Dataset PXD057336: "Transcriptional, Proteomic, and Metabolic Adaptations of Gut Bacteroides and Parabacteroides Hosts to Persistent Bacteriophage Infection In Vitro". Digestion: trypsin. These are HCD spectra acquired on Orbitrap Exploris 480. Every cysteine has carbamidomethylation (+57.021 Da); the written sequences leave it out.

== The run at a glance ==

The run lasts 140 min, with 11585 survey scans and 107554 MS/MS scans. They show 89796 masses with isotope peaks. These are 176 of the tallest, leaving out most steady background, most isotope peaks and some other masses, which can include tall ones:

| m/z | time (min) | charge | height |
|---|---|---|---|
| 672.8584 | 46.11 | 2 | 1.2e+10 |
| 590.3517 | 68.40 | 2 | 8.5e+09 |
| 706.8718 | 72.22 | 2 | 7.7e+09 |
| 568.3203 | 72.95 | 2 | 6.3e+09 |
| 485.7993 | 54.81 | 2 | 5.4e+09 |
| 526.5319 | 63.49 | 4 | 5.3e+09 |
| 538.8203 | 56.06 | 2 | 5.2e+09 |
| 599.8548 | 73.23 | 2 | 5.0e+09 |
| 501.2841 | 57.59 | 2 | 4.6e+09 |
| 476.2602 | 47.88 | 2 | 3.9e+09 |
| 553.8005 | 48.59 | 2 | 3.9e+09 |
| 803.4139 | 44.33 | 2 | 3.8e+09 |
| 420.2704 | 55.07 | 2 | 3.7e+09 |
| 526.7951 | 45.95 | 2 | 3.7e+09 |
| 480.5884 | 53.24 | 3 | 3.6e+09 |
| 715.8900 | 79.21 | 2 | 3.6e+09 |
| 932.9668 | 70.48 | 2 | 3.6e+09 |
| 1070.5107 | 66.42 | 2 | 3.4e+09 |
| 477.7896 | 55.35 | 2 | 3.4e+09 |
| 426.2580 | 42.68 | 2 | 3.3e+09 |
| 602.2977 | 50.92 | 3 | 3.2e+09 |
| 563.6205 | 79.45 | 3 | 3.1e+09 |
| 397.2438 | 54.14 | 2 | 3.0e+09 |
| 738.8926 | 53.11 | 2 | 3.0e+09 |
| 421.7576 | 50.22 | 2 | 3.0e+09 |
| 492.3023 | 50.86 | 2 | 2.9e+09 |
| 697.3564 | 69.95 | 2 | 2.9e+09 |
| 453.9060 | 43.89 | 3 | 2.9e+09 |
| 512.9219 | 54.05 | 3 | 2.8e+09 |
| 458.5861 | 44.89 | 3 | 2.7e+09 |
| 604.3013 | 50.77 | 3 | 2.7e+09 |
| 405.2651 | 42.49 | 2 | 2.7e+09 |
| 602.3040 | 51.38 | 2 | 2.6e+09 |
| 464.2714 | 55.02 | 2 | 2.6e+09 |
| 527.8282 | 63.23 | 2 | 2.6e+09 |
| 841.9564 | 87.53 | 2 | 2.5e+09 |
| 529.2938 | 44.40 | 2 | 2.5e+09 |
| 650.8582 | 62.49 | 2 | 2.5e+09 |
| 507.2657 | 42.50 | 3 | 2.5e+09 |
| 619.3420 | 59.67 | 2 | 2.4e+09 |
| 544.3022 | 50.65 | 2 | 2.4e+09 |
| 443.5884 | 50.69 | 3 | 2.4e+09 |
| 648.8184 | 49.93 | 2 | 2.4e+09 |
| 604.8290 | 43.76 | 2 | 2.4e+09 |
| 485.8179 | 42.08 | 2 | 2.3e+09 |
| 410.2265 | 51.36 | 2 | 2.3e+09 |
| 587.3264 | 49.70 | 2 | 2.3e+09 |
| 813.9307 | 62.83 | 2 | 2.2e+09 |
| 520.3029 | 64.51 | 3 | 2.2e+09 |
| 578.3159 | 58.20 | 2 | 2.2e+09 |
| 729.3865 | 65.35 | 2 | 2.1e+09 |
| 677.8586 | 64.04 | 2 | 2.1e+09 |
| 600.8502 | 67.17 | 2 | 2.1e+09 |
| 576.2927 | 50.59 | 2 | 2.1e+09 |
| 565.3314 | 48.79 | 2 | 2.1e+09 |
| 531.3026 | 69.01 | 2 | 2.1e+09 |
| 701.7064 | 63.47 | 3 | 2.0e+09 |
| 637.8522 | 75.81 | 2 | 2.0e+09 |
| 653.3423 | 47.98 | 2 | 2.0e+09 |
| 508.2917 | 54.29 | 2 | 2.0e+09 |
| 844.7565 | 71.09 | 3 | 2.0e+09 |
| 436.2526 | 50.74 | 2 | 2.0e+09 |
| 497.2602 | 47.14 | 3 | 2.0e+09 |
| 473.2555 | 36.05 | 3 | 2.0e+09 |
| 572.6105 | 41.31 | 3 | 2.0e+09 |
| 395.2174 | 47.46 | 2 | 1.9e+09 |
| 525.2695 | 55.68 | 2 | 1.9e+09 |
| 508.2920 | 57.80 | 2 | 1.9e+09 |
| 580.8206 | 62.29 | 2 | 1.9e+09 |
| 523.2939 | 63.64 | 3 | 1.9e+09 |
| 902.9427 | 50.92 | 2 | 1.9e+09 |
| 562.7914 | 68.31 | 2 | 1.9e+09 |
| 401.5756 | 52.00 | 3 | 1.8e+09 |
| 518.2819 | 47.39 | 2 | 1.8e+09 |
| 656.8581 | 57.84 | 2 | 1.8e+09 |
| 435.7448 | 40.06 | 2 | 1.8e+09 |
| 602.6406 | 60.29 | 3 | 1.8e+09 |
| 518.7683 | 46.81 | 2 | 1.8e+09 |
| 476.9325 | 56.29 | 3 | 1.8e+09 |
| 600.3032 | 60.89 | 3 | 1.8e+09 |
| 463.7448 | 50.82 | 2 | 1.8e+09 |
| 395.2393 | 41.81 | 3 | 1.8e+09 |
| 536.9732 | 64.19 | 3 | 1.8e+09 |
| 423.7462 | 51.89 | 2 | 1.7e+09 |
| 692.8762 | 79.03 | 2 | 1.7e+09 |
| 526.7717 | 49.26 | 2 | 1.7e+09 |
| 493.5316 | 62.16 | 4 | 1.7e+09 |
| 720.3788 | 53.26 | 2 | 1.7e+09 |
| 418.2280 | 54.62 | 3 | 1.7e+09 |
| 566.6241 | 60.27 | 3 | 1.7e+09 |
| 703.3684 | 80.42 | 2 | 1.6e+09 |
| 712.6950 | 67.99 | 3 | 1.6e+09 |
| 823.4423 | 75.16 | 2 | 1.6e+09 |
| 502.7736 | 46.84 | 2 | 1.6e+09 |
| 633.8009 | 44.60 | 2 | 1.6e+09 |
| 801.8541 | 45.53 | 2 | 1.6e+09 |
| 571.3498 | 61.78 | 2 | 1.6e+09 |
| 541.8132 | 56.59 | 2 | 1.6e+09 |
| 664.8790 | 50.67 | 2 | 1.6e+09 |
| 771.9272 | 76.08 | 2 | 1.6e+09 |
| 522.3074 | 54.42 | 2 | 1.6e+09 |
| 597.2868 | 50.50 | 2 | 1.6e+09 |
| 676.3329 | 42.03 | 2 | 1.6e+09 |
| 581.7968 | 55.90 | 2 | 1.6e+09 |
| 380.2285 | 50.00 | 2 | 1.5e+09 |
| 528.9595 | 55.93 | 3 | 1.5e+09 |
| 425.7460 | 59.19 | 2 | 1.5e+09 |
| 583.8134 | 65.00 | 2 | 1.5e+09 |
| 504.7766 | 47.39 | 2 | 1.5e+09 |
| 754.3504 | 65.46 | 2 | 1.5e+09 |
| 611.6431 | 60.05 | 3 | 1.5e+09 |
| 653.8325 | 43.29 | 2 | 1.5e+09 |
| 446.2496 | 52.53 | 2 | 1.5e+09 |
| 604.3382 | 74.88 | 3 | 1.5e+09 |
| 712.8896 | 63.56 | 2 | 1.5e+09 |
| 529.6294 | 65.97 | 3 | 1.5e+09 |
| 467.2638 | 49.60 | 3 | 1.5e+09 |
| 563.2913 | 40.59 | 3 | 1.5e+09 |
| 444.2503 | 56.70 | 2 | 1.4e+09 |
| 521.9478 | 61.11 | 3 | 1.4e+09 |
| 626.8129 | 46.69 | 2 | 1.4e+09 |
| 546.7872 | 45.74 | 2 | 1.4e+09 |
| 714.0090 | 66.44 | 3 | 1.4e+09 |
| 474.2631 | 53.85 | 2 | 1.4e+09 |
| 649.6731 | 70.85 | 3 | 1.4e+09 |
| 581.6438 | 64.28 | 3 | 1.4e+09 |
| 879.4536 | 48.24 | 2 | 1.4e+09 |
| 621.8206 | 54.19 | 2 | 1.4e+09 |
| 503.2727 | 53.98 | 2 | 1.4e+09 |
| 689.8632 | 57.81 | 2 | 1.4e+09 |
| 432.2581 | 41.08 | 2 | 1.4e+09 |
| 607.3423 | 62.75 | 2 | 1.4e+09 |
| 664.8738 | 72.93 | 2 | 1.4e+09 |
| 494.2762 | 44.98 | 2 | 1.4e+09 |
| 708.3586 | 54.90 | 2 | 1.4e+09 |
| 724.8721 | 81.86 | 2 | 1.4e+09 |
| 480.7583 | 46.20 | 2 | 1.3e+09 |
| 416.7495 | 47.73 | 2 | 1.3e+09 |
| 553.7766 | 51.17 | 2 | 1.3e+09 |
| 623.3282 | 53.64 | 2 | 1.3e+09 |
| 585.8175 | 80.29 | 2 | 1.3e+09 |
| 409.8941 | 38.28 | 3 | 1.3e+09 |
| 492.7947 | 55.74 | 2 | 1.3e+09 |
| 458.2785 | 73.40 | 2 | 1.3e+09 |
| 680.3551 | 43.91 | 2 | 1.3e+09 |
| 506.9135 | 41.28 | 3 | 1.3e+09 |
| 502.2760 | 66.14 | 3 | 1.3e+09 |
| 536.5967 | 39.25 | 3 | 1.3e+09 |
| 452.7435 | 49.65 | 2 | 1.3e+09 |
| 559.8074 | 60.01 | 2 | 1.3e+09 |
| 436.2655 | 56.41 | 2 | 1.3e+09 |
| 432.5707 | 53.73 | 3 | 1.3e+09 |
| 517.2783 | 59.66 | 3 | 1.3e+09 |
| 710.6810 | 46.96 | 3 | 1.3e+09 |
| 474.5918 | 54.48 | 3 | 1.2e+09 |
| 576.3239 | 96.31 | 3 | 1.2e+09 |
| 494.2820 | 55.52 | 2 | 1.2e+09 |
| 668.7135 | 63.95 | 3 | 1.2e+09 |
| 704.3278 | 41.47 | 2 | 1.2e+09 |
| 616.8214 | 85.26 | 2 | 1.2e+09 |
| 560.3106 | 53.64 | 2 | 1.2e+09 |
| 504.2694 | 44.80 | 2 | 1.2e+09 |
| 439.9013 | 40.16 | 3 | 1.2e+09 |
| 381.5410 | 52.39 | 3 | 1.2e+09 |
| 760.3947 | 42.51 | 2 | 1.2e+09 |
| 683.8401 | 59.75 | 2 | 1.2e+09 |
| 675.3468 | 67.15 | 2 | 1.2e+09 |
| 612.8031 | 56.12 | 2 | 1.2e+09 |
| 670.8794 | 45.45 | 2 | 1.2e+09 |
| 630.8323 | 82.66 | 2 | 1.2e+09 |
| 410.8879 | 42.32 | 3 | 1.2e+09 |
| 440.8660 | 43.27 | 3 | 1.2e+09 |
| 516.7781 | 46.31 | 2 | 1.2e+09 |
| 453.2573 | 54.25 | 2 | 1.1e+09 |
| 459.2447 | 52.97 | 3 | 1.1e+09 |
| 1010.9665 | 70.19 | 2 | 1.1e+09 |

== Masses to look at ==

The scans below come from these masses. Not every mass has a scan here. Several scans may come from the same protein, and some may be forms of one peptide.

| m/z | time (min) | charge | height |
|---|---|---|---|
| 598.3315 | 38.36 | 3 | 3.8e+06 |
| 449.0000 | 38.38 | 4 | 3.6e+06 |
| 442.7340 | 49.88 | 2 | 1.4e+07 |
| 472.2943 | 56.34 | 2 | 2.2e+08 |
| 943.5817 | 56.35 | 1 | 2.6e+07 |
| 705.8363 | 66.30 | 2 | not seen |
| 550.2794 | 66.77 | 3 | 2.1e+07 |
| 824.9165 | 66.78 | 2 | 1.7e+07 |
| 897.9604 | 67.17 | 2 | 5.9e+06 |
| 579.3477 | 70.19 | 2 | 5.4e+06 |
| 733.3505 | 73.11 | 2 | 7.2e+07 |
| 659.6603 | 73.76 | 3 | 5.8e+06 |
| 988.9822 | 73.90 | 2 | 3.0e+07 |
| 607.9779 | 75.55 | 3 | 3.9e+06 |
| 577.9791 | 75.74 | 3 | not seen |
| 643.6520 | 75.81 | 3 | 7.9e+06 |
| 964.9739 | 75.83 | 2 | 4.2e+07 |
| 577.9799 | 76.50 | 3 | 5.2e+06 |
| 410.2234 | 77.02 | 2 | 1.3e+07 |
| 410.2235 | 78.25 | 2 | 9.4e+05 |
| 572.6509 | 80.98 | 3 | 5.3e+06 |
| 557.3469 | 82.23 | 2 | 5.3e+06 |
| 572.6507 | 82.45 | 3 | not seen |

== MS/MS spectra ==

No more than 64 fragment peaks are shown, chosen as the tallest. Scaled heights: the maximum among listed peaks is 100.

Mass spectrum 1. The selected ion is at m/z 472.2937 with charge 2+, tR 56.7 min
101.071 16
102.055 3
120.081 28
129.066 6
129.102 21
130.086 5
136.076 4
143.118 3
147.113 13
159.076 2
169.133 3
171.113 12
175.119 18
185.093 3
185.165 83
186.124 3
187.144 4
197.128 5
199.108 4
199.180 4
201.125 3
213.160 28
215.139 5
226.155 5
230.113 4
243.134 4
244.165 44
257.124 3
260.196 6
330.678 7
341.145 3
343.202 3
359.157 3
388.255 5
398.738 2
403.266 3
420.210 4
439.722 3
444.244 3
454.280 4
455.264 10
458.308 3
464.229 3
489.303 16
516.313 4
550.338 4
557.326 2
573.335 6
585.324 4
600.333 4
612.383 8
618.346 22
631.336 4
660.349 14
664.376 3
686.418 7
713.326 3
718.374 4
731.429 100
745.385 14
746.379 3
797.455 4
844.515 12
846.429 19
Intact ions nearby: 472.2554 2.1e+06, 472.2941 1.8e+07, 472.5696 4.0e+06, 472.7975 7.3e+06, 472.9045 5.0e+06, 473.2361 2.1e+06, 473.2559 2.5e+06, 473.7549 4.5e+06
Suggested sequence: VILETGALK (0.99)
Protein: Deoxyribose-phosphate aldolase (deoC, A0A6N2WX37, Bacteroides intestinalis)
Annotated peaks: 731.429 y7, 185.165 a2, 213.160 b2, 618.346 y6, 129.102 y1-H2O, 489.303 y5, 147.113 y1, 844.515 y8, 260.196 y2, 130.086 y1-NH3, 215.139 internal-LE-CO, 388.255 y4, 600.333 y6-H2O, 243.134 internal-LE, 230.113 internal-TGA, 359.157 internal-ETGA, 102.055 imm(E), 159.076 internal-TG
Probably co-isolated: GAQLDVLAR, charge 2, m/z 471.77; its peaks: 129.066 b2, 175.119 y1, 257.124 b3, 458.308 y4, 573.335 y5, 686.418 y6

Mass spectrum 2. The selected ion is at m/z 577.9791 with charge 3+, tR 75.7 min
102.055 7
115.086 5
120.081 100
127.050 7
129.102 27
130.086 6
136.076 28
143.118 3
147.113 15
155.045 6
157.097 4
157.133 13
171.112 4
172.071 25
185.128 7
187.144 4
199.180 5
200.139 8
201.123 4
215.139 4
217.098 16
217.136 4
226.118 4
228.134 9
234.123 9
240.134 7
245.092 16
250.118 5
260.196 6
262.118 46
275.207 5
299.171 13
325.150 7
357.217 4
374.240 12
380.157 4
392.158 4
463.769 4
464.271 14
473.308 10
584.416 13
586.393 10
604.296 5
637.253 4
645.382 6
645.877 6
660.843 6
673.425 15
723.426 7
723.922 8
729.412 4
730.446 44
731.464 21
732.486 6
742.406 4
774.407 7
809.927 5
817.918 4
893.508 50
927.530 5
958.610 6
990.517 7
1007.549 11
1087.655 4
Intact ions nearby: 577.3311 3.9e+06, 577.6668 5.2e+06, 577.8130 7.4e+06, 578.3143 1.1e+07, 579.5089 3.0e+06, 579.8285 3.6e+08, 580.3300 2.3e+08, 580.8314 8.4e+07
Suggested sequence: LANLLLSEIKGEEM(+15.99)R (0.90)
Protein: Deoxyribose-phosphate aldolase (deoC, A0A6N2WX37, Bacteroides intestinalis)
Annotated peaks: 217.098 y3-H2O^2+, 299.171 b3, 157.133 a2, 102.055 imm(E), 185.128 b2, 774.407 y13^2+, 660.843 y11^2+, 604.296 y10^2+, 809.927 y14^2+, 742.406 y13-CH4SO^2+, 637.253 y5
Probably co-isolated: FNYGSLVNLK, charge 2, m/z 577.81; its peaks: 147.113 y1, 260.196 y2, 262.118 b2, 374.240 y3, 473.308 y4, 586.393 y5, 673.425 y6, 730.446 y7, 893.508 y8, 1007.549 y9

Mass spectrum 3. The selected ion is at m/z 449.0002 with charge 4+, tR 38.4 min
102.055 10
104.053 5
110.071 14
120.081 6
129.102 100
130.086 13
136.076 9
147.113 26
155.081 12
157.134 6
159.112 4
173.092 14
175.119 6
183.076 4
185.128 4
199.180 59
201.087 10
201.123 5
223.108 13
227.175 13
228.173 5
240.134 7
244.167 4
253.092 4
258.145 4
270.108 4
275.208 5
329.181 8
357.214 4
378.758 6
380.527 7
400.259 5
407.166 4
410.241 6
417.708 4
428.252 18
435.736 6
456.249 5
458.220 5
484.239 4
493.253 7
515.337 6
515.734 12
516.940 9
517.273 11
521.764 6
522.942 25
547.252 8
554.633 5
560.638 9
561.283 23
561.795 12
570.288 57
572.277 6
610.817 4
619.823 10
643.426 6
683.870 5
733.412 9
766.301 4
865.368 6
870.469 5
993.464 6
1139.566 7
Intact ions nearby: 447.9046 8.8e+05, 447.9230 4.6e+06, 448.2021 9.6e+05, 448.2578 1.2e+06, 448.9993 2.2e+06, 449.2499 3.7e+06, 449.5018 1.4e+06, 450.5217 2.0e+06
Suggested sequence: LIAEKVPGN(+0.98)HTEEVKK (0.98)
Protein: Deoxyribose-phosphate aldolase (deoC, A0A6N2WX37, Bacteroides intestinalis)
Annotated peaks: 129.102 y1-H2O, 199.180 a2, 570.288 y10^2+, 147.113 y1, 522.942 y14^3+, 561.283 y10-H2O^2+, 428.252 internal-AEKV, 110.071 imm(H), 173.092 internal-AE-CO, 130.086 y1-NH3, 227.175 b2, 155.081 internal-PG, 102.055 imm(E), 619.823 y11^2+, 201.087 internal-AE, 560.638 y15^3+, 733.412 y6, 329.181 internal-AEK, 380.527 y10^3+, 240.134 internal-EK-H2O, 493.253 y8^2+, 1139.566 y10, 521.764 y9^2+, 157.134 internal-IA-CO, 435.736 y7^2+, 683.870 y12^2+, 456.249 y12^3+, 275.208 y2, 870.469 y7, 253.092 internal-N(+0.98)H, 185.128 internal-IA, 357.214 internal-EKV, 610.817 y11-H2O^2+, 270.108 internal-PGN(+0.98), 183.076 internal-AE-H2O, 407.166 internal-PGN(+0.98)H, 258.145 internal-EK

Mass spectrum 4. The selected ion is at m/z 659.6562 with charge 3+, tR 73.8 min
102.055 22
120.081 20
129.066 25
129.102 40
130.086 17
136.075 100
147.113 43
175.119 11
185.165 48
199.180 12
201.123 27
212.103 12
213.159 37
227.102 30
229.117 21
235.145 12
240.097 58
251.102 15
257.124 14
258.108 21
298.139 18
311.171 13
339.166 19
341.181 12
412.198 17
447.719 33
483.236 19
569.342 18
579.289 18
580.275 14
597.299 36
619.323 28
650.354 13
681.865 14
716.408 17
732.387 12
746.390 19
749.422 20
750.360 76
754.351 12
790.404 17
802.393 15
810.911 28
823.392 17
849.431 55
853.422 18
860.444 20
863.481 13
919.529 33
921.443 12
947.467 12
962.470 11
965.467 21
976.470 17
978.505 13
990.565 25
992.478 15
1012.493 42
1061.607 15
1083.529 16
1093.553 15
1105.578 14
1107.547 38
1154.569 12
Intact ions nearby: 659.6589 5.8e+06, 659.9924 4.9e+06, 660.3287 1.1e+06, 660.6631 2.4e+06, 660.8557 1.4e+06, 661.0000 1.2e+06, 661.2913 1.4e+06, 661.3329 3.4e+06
Suggested sequence: QQPAATPEAAYVMCQAIK (0.99)
Protein: Deoxyribose-phosphate aldolase (deoC, A0A6N2WX37, Bacteroides intestinalis)
Annotated peaks: 136.075 imm(Y), 750.360 y6, 240.097 b2-NH3, 849.431 y7, 147.113 y1, 1012.493 y8, 129.102 y1-H2O, 597.299 b6, 619.323 y5, 102.055 imm(E), 965.467 b10, 298.139 internal-PEA, 579.289 b6-H2O, 823.392 b8, 130.086 y1-NH3, 1083.529 y9, 580.275 b6-NH3, 257.124 b2, 341.181 internal-PAAT, 1154.569 y10
Probably co-isolated: EQVEEEATAAGIVDM(+15.99)IKK, charge 3, m/z 659.67; its peaks: 258.108 b2, 650.354 y5, 749.422 y6, 919.529 y8, 990.565 y9, 1061.607 y10

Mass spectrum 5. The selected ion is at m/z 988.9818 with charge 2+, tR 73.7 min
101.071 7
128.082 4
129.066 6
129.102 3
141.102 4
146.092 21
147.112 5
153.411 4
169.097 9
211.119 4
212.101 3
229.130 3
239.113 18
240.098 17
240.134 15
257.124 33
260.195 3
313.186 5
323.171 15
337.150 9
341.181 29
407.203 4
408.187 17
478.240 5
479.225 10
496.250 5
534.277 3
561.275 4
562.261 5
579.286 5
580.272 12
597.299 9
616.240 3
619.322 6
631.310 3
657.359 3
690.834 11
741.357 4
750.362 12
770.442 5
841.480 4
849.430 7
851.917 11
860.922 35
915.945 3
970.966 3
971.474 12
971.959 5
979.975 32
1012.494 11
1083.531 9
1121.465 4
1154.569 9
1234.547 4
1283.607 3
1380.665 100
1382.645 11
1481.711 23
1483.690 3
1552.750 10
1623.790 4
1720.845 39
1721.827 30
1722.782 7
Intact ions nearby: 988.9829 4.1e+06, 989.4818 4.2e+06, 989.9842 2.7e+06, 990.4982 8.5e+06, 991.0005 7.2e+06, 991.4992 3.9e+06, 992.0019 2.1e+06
The same neutral mass as scan 4, at another charge and at about the same time. Shared peaks include that scan's b6, y1, y5, y6, y7, y8, y9 and y10.
Suggested sequence: QQPAATPEAAYVMCQAIK (0.99)
Protein: Deoxyribose-phosphate aldolase (deoC, A0A6N2WX37, Bacteroides intestinalis)
Annotated peaks: 1380.665 y12, 1720.845 y16, 860.922 y16^2+, 257.124 b2, 979.975 precursor-H2O^2+, 341.181 internal-PAAT, 1481.711 y13, 239.113 b2-H2O, 408.187 b4-NH3, 240.098 b2-NH3, 240.134 internal-PAA, 580.272 b6-NH3, 750.362 y6, 1012.494 y8, 851.917 y16-H2O^2+, 690.834 y12^2+, 1552.750 y14, 479.225 b5-NH3, 169.097 internal-PA, 597.299 b6, 1154.569 y10, 1083.531 y9, 337.150 b3-NH3, 849.430 y7, 101.071 a1, 619.322 y5, 496.250 b5, 579.286 b6-H2O, 313.186 internal-QAI, 478.240 b5-H2O, 147.112 y1, 741.357 y13^2+, 141.102 internal-PA-CO, 407.203 b4-H2O, 1623.790 y15, 229.130 a2, 1283.607 y11, 260.195 y2, 631.310 internal-PEAAYV, 915.945 y17-H2O^2+, 129.102 y1-H2O

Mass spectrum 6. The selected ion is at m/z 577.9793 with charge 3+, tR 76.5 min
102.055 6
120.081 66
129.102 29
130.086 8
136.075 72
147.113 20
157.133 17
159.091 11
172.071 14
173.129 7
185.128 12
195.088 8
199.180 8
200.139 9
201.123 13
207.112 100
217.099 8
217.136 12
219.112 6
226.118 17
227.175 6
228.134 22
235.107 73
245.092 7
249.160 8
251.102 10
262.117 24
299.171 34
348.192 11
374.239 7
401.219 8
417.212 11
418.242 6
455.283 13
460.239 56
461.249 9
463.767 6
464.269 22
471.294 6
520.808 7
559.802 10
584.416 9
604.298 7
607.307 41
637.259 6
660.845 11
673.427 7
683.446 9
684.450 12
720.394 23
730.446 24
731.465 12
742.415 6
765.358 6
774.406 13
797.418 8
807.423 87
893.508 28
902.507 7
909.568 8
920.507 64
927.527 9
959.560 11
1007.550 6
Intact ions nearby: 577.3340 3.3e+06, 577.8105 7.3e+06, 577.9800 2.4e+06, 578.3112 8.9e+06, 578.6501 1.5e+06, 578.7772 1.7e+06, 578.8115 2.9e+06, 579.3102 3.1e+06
Same precursor as scan 2. Shared peaks include that scan's b2, b3, y5, y10^2+, y11^2+ and y13^2+.
Suggested sequence: LANLLLSEIKGEEM(+15.99)R (0.90)
Protein: Deoxyribose-phosphate aldolase (deoC, A0A6N2WX37, Bacteroides intestinalis)
Annotated peaks: 299.171 b3, 157.133 a2, 774.406 y13^2+, 185.128 b2, 660.845 y11^2+, 217.099 y3-H2O^2+, 604.298 y10^2+, 637.259 y5, 765.358 y6, 102.055 imm(E)
Probably co-isolated: FNYGSLVNLK, charge 2, m/z 577.81; its peaks: 147.113 y1, 262.117 b2, 374.239 y3, 673.427 y6, 730.446 y7, 893.508 y8, 1007.550 y9

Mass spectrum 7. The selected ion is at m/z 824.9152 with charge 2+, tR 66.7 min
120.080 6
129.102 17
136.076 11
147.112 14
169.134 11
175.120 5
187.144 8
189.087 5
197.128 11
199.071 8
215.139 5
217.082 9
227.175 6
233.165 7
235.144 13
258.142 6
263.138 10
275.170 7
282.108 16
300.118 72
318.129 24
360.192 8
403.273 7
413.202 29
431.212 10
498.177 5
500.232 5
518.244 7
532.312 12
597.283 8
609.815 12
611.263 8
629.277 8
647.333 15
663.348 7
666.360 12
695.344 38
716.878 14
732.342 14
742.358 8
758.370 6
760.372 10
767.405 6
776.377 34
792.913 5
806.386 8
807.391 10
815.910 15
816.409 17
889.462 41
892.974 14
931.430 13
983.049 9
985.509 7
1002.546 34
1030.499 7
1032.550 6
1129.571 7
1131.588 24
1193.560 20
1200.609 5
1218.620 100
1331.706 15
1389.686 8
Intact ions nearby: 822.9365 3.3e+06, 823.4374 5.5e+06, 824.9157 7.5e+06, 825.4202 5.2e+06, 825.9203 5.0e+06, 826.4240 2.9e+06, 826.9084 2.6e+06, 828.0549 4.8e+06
Suggested sequence: DTTISELIEDEKQK (0.99)
Protein: Plasmid pRiA4b Orf3-like domain-containing protein (HMPREF2531_02399, A0A139LFW3, Bacteroides intestinalis)
Annotated peaks: 1218.620 y10, 300.118 b3-H2O, 889.462 y7, 776.377 y6, 1002.546 y8, 413.202 b4-H2O, 318.129 b3, 1131.588 y9, 129.102 y1-H2O, 816.409 precursor-NH3^2+, 647.333 y5, 815.910 precursor-H2O^2+, 1331.706 y11, 716.878 y12^2+, 147.112 y1, 532.312 y4, 666.360 y11^2+, 609.815 y10^2+, 197.128 internal-TI-H2O, 760.372 b7, 431.212 b4, 217.082 b2, 629.277 b6-H2O, 742.358 b7-H2O, 187.144 internal-TI-CO, 199.071 b2-H2O, 985.509 y8-NH3, 275.170 y2, 518.244 b5, 758.370 y6-H2O, 227.175 internal-LI, 258.142 y2-NH3, 767.405 y13^2+, 1200.609 y10-H2O, 215.139 internal-TI, 500.232 b5-H2O, 189.087 a2
Probably co-isolated: FIPVYVTENM(+15.99)VGHK, charge 2, m/z 825.42; its peaks: 931.430 y8, 1030.499 y9, 1193.560 y10, 1389.686 y12

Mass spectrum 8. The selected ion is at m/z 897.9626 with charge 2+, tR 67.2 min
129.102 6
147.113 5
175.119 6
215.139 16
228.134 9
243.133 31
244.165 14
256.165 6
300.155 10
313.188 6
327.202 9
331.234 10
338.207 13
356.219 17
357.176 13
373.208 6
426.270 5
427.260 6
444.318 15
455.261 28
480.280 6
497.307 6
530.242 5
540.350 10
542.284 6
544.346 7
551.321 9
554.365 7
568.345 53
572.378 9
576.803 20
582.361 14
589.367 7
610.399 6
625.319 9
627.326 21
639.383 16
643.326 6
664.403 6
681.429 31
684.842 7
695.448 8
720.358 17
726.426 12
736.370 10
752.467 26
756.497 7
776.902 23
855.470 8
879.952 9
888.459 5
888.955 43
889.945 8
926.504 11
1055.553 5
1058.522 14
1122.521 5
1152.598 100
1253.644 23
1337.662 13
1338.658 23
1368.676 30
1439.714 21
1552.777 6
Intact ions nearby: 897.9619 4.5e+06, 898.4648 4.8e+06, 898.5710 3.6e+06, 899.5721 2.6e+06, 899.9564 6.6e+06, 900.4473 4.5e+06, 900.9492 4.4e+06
Suggested sequence: ELLADTPEAEHSLLTR (0.99)
Protein: N-acetyltransferase domain-containing protein (BILFYP9_04266, A0A6N2X6I8, Bacteroides intestinalis)
Annotated peaks: 1152.598 y10, 888.955 precursor-H2O^2+, 243.133 b2, 1368.676 y12, 1253.644 y11, 776.902 y14^2+, 1439.714 y13, 627.326 y11^2+, 576.803 y10^2+, 720.358 y13^2+, 356.219 b3, 215.139 a2, 338.207 b3-H2O, 726.426 y6, 926.504 y8, 300.155 internal-LAD, 625.319 b6-H2O, 855.470 y7, 684.842 y12^2+, 589.367 y5, 643.326 b6, 1552.777 y14, 175.119 y1, 427.260 b4, 542.284 b5, 1055.553 y9

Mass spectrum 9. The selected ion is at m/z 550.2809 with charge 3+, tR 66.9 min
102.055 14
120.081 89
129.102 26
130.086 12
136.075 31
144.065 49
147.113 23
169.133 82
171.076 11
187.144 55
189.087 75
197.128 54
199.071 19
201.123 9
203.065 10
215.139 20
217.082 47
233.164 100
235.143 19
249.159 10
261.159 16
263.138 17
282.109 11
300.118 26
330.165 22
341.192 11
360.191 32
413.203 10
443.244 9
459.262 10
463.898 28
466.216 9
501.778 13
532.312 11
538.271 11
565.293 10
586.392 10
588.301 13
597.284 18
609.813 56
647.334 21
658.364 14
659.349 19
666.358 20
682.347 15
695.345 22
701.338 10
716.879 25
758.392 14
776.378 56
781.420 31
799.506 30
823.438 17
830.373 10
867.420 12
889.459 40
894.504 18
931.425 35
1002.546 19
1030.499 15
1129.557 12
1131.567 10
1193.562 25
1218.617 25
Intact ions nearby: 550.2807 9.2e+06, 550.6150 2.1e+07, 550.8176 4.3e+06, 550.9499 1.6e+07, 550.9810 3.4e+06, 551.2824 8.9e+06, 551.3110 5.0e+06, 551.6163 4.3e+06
The same neutral mass as scan 7, at another charge and at about the same time. The peaks in common include scan 7's y5, y6, y7, y8, y10, y10^2+, y11^2+ and y12^2+.
Suggested sequence: DTTISELIEDEKQK (0.99)
Protein: Plasmid pRiA4b Orf3-like domain-containing protein (HMPREF2531_02399, A0A139LFW3, Bacteroides intestinalis)
Annotated peaks: 189.087 a2, 609.813 y10^2+, 776.378 y6, 217.082 b2, 889.459 y7, 300.118 b3-H2O, 129.102 y1-H2O, 716.879 y12^2+, 1218.617 y10, 147.113 y1, 330.165 internal-ISE, 647.334 y5, 666.358 y11^2+, 199.071 b2-H2O, 1002.546 y8, 758.392 y13-H2O^2+, 102.055 imm(E), 501.778 y8^2+, 130.086 y1-NH3, 532.312 y4, 413.203 b4-H2O
Probably co-isolated: FIPVYVTENM(+15.99)VGHK, charge 3, m/z 550.62; its peaks: 261.159 b2, 341.192 y3, 701.338 y6, 931.425 y8, 1030.499 y9, 1193.562 y10

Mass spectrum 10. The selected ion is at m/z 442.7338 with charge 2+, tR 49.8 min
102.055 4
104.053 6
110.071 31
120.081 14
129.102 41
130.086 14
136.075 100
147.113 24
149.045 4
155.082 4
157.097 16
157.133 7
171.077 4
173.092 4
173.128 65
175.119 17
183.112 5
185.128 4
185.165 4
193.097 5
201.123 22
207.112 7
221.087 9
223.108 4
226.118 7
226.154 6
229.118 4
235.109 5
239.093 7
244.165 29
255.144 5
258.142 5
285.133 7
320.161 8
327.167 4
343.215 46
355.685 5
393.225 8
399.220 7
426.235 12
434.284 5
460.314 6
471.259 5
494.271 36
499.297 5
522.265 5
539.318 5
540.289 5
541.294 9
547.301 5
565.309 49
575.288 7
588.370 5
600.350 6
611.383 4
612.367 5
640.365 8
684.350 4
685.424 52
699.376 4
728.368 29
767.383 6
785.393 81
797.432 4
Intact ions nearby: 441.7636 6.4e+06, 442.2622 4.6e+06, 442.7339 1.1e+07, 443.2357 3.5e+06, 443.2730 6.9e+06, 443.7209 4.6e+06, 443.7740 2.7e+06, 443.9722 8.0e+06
Suggested sequence: VGYATAFR (0.99)
Protein: N-acetyltransferase domain-containing protein (BILFYP9_04266, A0A6N2X6I8, Bacteroides intestinalis)
Annotated peaks: 136.075 imm(Y), 785.393 y7, 565.309 y5, 129.102 a2, 494.271 y4, 728.368 y6, 175.119 y1, 157.097 b2, 120.081 imm(F), 393.225 y3, 320.161 b3, 207.112 internal-YA-CO, 767.383 y7-H2O, 235.109 internal-YA, 547.301 y5-H2O, 355.685 y6-H2O^2+, 155.082 internal-AT-H2O, 173.092 internal-AT
Probably co-isolated: SLPQTVIK, charge 2, m/z 443.27; its peaks: 147.113 y1, 201.123 b2, 426.235 b4, 460.314 y4, 588.370 y5, 685.424 y6

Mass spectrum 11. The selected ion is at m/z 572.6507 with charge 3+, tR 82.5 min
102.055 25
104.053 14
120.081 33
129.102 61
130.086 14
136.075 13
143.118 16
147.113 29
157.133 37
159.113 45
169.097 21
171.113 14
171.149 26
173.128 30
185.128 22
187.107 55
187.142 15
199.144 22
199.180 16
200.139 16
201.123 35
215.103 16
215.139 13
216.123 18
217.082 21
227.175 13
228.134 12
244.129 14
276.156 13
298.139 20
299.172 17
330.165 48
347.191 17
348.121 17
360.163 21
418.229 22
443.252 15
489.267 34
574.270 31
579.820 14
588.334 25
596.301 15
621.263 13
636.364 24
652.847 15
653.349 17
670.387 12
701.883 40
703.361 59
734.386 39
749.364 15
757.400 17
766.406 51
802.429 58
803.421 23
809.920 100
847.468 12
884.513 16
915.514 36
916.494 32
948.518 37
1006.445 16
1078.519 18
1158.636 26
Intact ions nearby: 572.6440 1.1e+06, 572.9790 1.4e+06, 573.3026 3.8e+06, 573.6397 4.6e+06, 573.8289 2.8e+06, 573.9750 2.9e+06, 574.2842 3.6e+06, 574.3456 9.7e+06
Relative to scan 2, this peptide measures about 15.99 Da lighter. Recurring here: scan 2's b2 and b3. Shifted by that mass, divided by the ion's charge: scan 2's y5 to 621.263, y10^2+ to 596.301, y11^2+ to 652.847, y13^2+ to 766.406.
Suggested sequence: LANLLLSEIKGEEMR (0.90)
Protein: Deoxyribose-phosphate aldolase (deoC, A0A6N2WX37, Bacteroides intestinalis)
Annotated peaks: 766.406 y13^2+, 157.133 a2, 102.055 imm(E), 185.128 b2, 1078.519 y9, 757.400 y13-H2O^2+, 299.172 b3, 653.349 y11^2+ isotope, 652.847 y11^2+, 749.364 y6, 596.301 y10^2+, 104.053 imm(M), 621.263 y5
Probably co-isolated: VSEMIDKLVDVAAAEK, charge 3, m/z 573.30; its peaks: 147.113 y1, 187.107 b2, 276.156 y2, 347.191 y3, 418.229 y4, 489.267 y5, 588.334 y6, 703.361 y7, 802.429 y8, 915.514 y9, 1158.636 y11

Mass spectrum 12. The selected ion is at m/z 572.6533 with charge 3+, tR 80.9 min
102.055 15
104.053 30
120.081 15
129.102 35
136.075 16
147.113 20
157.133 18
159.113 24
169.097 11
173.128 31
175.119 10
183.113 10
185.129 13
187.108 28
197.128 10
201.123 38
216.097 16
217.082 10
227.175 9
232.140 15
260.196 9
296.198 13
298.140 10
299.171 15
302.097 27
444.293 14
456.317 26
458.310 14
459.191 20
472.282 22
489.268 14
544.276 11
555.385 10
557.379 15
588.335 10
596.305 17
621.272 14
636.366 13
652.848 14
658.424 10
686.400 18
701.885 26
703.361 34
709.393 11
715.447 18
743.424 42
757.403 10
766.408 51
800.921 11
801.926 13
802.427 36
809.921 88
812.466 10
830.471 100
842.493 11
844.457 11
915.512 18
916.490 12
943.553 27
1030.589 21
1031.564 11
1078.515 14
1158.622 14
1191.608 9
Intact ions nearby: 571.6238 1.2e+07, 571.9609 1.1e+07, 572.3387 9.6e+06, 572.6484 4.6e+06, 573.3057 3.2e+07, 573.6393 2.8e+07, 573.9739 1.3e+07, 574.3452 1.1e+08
The same precursor as scan 11, but 2 min earlier. The peaks in common include scan 11's b2, b3, y5, y9, y10^2+, y11^2+ and y13^2+.
Suggested sequence: LANLLLSEIKGEEMR (0.90)
Protein: Deoxyribose-phosphate aldolase (deoC, A0A6N2WX37, Bacteroides intestinalis)
Annotated peaks: 766.408 y13^2+, 104.053 imm(M), 157.133 a2, 596.305 y10^2+, 102.055 imm(E), 299.171 b3, 652.848 y11^2+, 1078.515 y9, 621.272 y5, 185.129 b2, 801.926 y14^2+, 709.393 y12^2+, 175.119 y1, 757.403 y13-H2O^2+, 1191.608 y10
Probably co-isolated: VSEMIDKLVDVAAAEK, charge 3, m/z 573.31; its peaks: 147.113 y1, 187.108 b2, 489.268 y5, 588.335 y6, 703.361 y7, 802.427 y8, 915.512 y9

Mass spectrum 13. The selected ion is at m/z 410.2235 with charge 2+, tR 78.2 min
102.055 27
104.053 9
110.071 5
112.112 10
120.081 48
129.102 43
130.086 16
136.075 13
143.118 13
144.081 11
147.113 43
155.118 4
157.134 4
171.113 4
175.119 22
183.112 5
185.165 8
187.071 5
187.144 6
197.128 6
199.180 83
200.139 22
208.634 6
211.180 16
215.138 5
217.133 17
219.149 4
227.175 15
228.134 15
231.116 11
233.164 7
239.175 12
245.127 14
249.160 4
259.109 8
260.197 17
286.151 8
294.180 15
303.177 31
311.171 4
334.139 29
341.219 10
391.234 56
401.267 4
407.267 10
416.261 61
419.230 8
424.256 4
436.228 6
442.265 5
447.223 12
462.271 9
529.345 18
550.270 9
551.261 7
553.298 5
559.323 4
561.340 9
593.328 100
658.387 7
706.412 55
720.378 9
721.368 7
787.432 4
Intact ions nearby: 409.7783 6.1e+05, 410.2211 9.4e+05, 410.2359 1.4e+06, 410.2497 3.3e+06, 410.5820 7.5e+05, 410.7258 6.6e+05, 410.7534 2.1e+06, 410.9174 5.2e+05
Suggested sequence: KMLEGGGK (0.40)
Protein: Glycosyl hydrolase, family 43 (HMPREF2531_01998, A0A139LJ21, Bacteroides intestinalis), if the peptide is right
Annotated peaks: 147.113 y1, 129.102 y1-H2O, 102.055 imm(E), 130.086 y1-NH3, 447.223 y5, 104.053 imm(M)
Probably co-isolated: NLLTEEILQR, charge 3, m/z 410.23; its peaks: 175.119 y1, 228.134 b2, 303.177 y2, 341.219 b3, 416.261 y3, 442.265 b4, 529.345 y4, 658.387 y5, 787.432 y6

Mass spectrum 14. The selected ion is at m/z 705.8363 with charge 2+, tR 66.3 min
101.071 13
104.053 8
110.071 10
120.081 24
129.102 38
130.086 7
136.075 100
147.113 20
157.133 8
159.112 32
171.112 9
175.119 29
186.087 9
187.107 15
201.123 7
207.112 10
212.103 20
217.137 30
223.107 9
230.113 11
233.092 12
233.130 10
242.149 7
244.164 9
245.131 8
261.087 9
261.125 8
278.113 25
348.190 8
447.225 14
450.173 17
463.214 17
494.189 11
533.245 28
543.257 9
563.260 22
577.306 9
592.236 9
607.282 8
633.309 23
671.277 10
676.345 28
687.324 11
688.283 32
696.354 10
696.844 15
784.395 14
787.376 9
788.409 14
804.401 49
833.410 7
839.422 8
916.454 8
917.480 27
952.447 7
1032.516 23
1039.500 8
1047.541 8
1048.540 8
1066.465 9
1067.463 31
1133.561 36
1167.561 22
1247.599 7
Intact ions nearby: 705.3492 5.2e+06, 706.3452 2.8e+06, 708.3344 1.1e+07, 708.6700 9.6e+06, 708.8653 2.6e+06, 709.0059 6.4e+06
Suggested sequence: YNTDIQLICDR (0.99)
Protein: DUF1871 family protein (DW712_23445, A0A414KYH8, Bacteroides intestinalis)
Annotated peaks: 136.075 imm(Y), 804.401 y6, 1133.561 y9, 175.119 y1, 676.345 y5, 917.480 y7, 278.113 b2, 1032.516 y8, 563.260 y4, 450.173 y3, 101.071 imm(Q), 494.189 b4, 261.087 b2-NH3, 787.376 y6-NH3, 1247.599 y10

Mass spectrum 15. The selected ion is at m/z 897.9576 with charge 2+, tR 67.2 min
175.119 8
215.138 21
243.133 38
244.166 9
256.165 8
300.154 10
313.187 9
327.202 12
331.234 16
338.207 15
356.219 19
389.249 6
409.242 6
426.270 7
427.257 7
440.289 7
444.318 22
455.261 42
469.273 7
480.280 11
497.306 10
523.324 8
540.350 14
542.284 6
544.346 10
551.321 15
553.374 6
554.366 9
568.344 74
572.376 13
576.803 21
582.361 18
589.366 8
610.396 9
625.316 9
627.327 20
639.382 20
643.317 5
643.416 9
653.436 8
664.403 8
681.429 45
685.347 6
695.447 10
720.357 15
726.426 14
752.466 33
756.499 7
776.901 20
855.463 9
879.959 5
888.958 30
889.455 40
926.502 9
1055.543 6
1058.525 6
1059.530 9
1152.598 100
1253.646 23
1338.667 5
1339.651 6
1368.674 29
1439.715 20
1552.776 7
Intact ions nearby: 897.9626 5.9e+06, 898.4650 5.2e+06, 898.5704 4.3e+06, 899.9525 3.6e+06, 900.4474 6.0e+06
Same precursor as scan 8 and at about the same time. Shared peaks include that scan's y10^2+, y11, y11^2+, y12, y13, y13^2+, y14 and y14^2+.
Suggested sequence: ELLADTPEAEHSLLTR (0.90)
Protein: N-acetyltransferase domain-containing protein (BILFYP9_04266, A0A6N2X6I8, Bacteroides intestinalis)
Annotated peaks: 1152.598 y10, 889.455 precursor-NH3^2+, 243.133 b2, 888.958 precursor-H2O^2+, 1368.674 y12, 1253.646 y11, 576.803 y10^2+, 215.138 a2, 776.901 y14^2+, 1439.715 y13, 627.327 y11^2+, 356.219 b3, 338.207 b3-H2O, 720.357 y13^2+, 726.426 y6, 300.154 internal-LAD, 926.502 y8, 855.463 y7, 625.316 b6-H2O, 589.366 y5, 175.119 y1, 427.257 b4, 1552.776 y14, 409.242 b4-H2O, 542.284 b5, 389.249 y3, 1055.543 y9

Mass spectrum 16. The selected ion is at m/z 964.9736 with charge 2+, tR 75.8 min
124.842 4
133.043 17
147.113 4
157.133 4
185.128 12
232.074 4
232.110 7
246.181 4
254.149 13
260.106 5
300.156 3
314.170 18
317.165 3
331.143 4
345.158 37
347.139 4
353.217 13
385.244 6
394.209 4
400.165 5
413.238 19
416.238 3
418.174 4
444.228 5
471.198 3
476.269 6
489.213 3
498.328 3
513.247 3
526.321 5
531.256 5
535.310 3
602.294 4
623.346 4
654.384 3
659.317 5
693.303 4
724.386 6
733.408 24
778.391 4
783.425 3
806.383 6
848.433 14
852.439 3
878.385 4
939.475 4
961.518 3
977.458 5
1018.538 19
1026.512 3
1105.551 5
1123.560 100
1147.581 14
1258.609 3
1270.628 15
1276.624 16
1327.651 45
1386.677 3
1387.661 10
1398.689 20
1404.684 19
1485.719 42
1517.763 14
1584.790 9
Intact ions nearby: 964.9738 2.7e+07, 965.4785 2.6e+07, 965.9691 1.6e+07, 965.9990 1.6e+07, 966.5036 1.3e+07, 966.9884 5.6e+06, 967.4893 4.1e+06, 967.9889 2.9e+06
Suggested sequence: IACVSAGFPSSQTFTEVK (0.99)
Protein: Deoxyribose-phosphate aldolase (deoC, A0A6N2WX37, Bacteroides intestinalis)
Annotated peaks: 1123.560 y10, 1327.651 y12, 1485.719 y14, 345.158 b3, 1398.689 y13, 133.043 imm(C(cam)), 1270.628 y11, 185.128 b2, 1584.790 y15, 232.110 internal-CV-CO, 476.269 y4, 724.386 y6, 806.383 b8, 444.228 b4, 260.106 internal-CV, 1105.551 y10-H2O, 531.256 b5, 659.317 b7, 347.139 internal-CVS, 157.133 a2, 331.143 internal-ACV, 232.074 internal-AC, 602.294 b6, 246.181 y2, 418.174 internal-ACVS, 939.475 y8, 147.113 y1, 778.391 a8, 1026.512 y9, 513.247 b5-H2O, 852.439 y7, 317.165 a3
Probably co-isolated: LAEVIQEEGIDPTSTSLK, charge 2, m/z 965.50; its peaks: 314.170 b3, 413.238 b4, 526.321 b5, 535.310 y5, 654.384 b6, 733.408 y7, 783.425 b7, 848.433 y8, 961.518 y9, 1018.538 y10, 1147.581 y11, 1276.624 y12, 1404.684 y13, 1517.763 y14

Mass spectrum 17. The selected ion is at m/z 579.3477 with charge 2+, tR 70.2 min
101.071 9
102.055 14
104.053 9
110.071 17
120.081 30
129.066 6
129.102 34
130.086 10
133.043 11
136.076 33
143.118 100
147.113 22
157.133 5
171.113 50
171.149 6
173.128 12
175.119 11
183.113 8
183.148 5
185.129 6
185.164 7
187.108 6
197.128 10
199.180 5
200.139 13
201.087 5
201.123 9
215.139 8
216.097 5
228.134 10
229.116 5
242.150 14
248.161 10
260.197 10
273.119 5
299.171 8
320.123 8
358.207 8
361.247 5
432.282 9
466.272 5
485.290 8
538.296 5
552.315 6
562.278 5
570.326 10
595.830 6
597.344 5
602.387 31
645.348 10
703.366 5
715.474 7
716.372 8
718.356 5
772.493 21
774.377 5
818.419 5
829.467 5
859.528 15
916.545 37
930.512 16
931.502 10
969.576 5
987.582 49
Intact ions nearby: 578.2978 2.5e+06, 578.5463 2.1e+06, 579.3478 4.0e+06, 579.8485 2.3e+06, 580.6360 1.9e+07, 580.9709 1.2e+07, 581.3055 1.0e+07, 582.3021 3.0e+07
Suggested sequence: GIAGSGIGLALTK (0.99)
Protein: histidine kinase (EAJ06_10615, A0A4Q5HDZ9, Bacteroides intestinalis)
Annotated peaks: 143.118 a2, 171.113 b2, 987.582 y11, 916.545 y10, 129.102 y1-H2O, 602.387 y6, 147.113 y1, 772.493 y8, 859.528 y9, 242.150 b3, 228.134 internal-GIG, 197.128 internal-LT-H2O, 130.086 y1-NH3, 248.161 y2, 432.282 y4, 101.071 internal-AG-CO, 299.171 b4, 215.139 internal-LT, 485.290 y11-H2O^2+, 715.474 y7, 129.066 internal-AG, 185.129 internal-IA, 361.247 y3, 969.576 y11-H2O, 538.296 b7-H2O, 273.119 internal-AGSG, 157.133 internal-IA-CO, 216.097 internal-AGS

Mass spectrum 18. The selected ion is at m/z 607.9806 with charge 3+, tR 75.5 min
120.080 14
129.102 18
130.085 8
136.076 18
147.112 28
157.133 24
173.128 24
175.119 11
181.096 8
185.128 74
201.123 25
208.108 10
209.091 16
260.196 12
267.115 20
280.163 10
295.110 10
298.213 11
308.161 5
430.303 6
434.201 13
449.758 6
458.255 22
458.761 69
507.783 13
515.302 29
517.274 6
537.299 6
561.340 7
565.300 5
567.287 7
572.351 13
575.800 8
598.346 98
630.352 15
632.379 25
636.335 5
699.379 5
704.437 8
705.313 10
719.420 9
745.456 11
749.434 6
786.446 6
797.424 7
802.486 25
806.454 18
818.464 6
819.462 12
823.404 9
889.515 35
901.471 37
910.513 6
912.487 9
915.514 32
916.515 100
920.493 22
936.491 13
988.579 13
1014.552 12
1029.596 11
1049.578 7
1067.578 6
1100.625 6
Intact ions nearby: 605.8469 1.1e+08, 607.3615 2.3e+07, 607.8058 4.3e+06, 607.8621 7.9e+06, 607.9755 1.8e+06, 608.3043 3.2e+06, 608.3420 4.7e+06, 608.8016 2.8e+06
Suggested sequence: no peptide assigned

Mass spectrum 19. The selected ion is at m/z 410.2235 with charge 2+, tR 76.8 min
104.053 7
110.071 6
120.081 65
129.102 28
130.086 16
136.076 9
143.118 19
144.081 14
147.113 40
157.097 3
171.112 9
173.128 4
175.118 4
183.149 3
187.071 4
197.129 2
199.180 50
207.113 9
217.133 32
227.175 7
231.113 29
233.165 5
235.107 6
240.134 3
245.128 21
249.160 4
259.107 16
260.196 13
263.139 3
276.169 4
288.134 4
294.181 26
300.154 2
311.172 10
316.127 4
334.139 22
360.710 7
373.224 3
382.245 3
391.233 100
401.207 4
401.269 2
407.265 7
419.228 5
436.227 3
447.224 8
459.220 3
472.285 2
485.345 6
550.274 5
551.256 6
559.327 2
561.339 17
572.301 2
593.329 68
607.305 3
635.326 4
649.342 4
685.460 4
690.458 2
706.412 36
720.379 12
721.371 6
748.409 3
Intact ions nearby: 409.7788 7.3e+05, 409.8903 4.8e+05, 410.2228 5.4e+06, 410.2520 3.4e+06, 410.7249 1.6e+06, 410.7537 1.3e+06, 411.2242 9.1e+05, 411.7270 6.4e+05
Suggested sequence: no reliable match

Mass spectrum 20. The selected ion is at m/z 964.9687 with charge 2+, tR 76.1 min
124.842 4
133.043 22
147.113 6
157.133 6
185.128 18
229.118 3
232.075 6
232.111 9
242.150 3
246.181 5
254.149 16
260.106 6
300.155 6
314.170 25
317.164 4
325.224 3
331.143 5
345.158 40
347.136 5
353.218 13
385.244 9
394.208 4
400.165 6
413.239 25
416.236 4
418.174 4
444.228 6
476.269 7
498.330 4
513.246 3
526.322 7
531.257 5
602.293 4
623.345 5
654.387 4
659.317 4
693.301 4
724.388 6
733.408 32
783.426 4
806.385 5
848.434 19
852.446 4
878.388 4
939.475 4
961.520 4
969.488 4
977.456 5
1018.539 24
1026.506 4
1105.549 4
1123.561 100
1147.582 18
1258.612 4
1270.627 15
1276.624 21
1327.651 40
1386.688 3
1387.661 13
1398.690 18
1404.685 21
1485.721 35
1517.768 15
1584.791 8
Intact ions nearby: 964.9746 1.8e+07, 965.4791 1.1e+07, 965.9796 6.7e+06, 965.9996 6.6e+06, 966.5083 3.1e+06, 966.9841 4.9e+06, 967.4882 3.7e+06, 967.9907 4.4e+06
Same precursor as scan 16 and at about the same time. The peaks in common include that scan's y8, y9, y10, y11, y12, y13, y14 and y15.
Suggested sequence: IACVSAGFPSSQTFTEVK (0.99)
Protein: Deoxyribose-phosphate aldolase (deoC, A0A6N2WX37, Bacteroides intestinalis)
Annotated peaks: 1123.561 y10, 1327.651 y12, 345.158 b3, 1485.721 y14, 133.043 imm(C(cam)), 185.128 b2, 1398.690 y13, 1270.627 y11, 232.111 internal-CV-CO, 1584.791 y15, 476.269 y4, 724.388 y6, 260.106 internal-CV, 157.133 a2, 147.113 y1, 444.228 b4, 232.075 internal-AC, 806.385 b8, 347.136 internal-CVS, 531.257 b5, 331.143 internal-ACV, 246.181 y2, 623.345 y5, 1026.506 y9, 939.475 y8, 659.317 b7, 317.164 a3, 1105.549 y10-H2O, 852.446 y7, 602.293 b6, 418.174 internal-ACVS, 513.246 b5-H2O, 229.118 internal-EV
Probably co-isolated: LAEVIQEEGIDPTSTSLK, charge 2, m/z 965.50; its peaks: 314.170 b3, 413.239 b4, 526.322 b5, 733.408 y7, 783.426 b7, 848.434 y8, 961.520 y9, 969.488 b9, 1018.539 y10, 1147.582 y11, 1276.624 y12, 1404.685 y13, 1517.768 y14

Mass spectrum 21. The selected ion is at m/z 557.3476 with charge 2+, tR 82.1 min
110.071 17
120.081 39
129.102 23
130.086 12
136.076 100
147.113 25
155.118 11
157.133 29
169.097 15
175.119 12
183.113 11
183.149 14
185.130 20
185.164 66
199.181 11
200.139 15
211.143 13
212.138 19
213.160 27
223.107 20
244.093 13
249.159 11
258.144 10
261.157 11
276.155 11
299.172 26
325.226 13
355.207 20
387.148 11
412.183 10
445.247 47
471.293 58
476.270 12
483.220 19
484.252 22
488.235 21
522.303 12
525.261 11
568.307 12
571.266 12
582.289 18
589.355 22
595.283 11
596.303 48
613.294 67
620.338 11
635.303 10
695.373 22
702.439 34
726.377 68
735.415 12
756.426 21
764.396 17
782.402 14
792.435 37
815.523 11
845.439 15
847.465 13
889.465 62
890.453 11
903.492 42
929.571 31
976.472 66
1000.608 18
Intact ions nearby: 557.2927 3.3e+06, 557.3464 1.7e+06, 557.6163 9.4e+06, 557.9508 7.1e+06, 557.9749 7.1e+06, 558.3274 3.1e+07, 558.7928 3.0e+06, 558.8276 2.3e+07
Compared with scan 11, this peptide measures about 602.25 Da lighter. Recurring here: that scan's b2 and b3. Moved by the same mass: that scan's y6 to 147.113 (y1 here), y9 to 476.270 (y4 here).
Suggested sequence: LANLLLSEIK (0.95)
Protein: Deoxyribose-phosphate aldolase (deoC, A0A6N2WX37, Bacteroides intestinalis)
Annotated peaks: 702.439 y6, 929.571 y8, 157.133 a2, 299.172 b3, 147.113 y1, 129.102 y1-H2O, 589.355 y5, 185.130 b2, 1000.608 y9, 476.270 y4, 130.086 y1-NH3, 815.523 y7

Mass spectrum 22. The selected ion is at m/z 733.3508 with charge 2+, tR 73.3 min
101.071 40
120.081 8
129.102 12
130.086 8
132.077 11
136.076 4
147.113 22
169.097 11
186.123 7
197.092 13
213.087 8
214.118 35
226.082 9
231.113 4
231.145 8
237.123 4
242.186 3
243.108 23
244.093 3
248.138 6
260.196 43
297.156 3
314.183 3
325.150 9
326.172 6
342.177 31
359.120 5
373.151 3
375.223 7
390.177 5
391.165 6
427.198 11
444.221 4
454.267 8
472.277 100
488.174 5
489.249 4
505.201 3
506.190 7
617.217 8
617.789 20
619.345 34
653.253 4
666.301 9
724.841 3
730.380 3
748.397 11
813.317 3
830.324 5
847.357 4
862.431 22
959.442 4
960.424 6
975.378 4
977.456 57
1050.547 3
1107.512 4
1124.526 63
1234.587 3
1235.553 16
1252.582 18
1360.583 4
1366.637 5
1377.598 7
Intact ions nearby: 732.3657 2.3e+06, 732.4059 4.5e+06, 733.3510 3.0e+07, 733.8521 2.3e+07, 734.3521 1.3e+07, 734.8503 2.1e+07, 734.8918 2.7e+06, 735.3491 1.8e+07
Suggested sequence: VNQFDNEFPDLK (0.99)
Protein: Deoxyribose-phosphate aldolase (deoC, A0A6N2WX37, Bacteroides intestinalis)
Annotated peaks: 472.277 y4, 1124.526 y9, 977.456 y8, 260.196 y2, 101.071 imm(Q), 214.118 b2, 619.345 y5, 342.177 b3, 243.108 internal-NQ, 147.113 y1, 862.431 y7, 617.789 y10-H2O^2+, 1252.582 y10, 1235.553 y10-NH3, 197.092 b2-NH3, 129.102 y1-H2O, 325.150 b3-NH3, 226.082 internal-NE-H2O, 454.267 y4-H2O, 120.081 imm(F), 213.087 internal-PD, 130.086 y1-NH3, 506.190 internal-FDNE, 375.223 y3, 186.123 a2, 326.172 internal-PDL, 960.424 y8-NH3, 830.324 b7-NH3, 359.120 internal-DNE, 1366.637 y11, 390.177 internal-NQF, 847.357 b7, 489.249 b4, 959.442 y8-H2O, 730.380 y6-H2O, 505.201 internal-NQFD, 242.186 y2-H2O, 314.183 a3, 244.093 internal-NE, 724.841 precursor-NH3^2+

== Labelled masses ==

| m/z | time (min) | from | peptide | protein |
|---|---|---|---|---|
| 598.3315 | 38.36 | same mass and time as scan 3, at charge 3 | LIAEKVPGN(+0.98)HTEEVKK | deoC |
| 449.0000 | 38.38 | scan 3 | LIAEKVPGN(+0.98)HTEEVKK | deoC |
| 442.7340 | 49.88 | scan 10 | VGYATAFR | N-acetyltransferase domain-containing protein (A0A6N2X6I8) |
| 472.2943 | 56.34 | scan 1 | VILETGALK | deoC |
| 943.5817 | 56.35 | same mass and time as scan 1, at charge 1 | VILETGALK | deoC |
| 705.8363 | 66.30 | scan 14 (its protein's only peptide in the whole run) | YNTDIQLICDR | DUF1871 family protein (A0A414KYH8) (rests on one peptide) |
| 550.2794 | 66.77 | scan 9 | DTTISELIEDEKQK | Plasmid pRiA4b Orf3-like domain-containing protein (A0A139LFW3) |
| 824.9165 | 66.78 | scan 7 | DTTISELIEDEKQK | Plasmid pRiA4b Orf3-like domain-containing protein (A0A139LFW3) |
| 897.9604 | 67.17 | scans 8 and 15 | ELLADTPEAEHSLLTR | N-acetyltransferase domain-containing protein (A0A6N2X6I8) |
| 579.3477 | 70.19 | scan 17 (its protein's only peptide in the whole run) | GIAGSGIGLALTK | histidine kinase (A0A4Q5HDZ9) (rests on one peptide) |
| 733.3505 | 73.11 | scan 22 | VNQFDNEFPDLK | deoC |
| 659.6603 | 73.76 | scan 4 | QQPAATPEAAYVMCQAIK | deoC |
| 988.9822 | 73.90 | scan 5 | QQPAATPEAAYVMCQAIK | deoC |
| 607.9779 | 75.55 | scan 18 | unknown | - |
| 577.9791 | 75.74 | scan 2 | LANLLLSEIKGEEM(+15.99)R | deoC |
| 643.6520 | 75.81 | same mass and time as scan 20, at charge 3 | IACVSAGFPSSQTFTEVK | deoC |
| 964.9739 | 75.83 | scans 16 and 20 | IACVSAGFPSSQTFTEVK | deoC |
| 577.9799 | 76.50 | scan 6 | LANLLLSEIKGEEM(+15.99)R | deoC |
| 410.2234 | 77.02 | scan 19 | unknown | - |
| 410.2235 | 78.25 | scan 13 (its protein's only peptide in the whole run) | KMLEGGGK (only a guess) | Glycosyl hydrolase, family 43 (A0A139LJ21), if the peptide is right (rests on one peptide) |
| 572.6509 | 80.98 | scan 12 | LANLLLSEIKGEEMR | deoC |
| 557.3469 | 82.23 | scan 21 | LANLLLSEIK | deoC |
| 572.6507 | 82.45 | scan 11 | LANLLLSEIKGEEMR | deoC |

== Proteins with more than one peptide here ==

- Scans 1, 2, 3, 4, 5, 6, 11, 12, 16, 20, 21 and 22: 7 peptides of Deoxyribose-phosphate aldolase (deoC, A0A6N2WX37, Bacteroides intestinalis). These scans cover residues 34-49, 76-87, 113-130, 180-188, 215-232 and 284-298 of its 300 residues.
- Scans 8, 10 and 15: 2 peptides of N-acetyltransferase domain-containing protein (BILFYP9_04266, A0A6N2X6I8, Bacteroides intestinalis). These scans cover residues 115-122 and 224-239 of its 347 residues.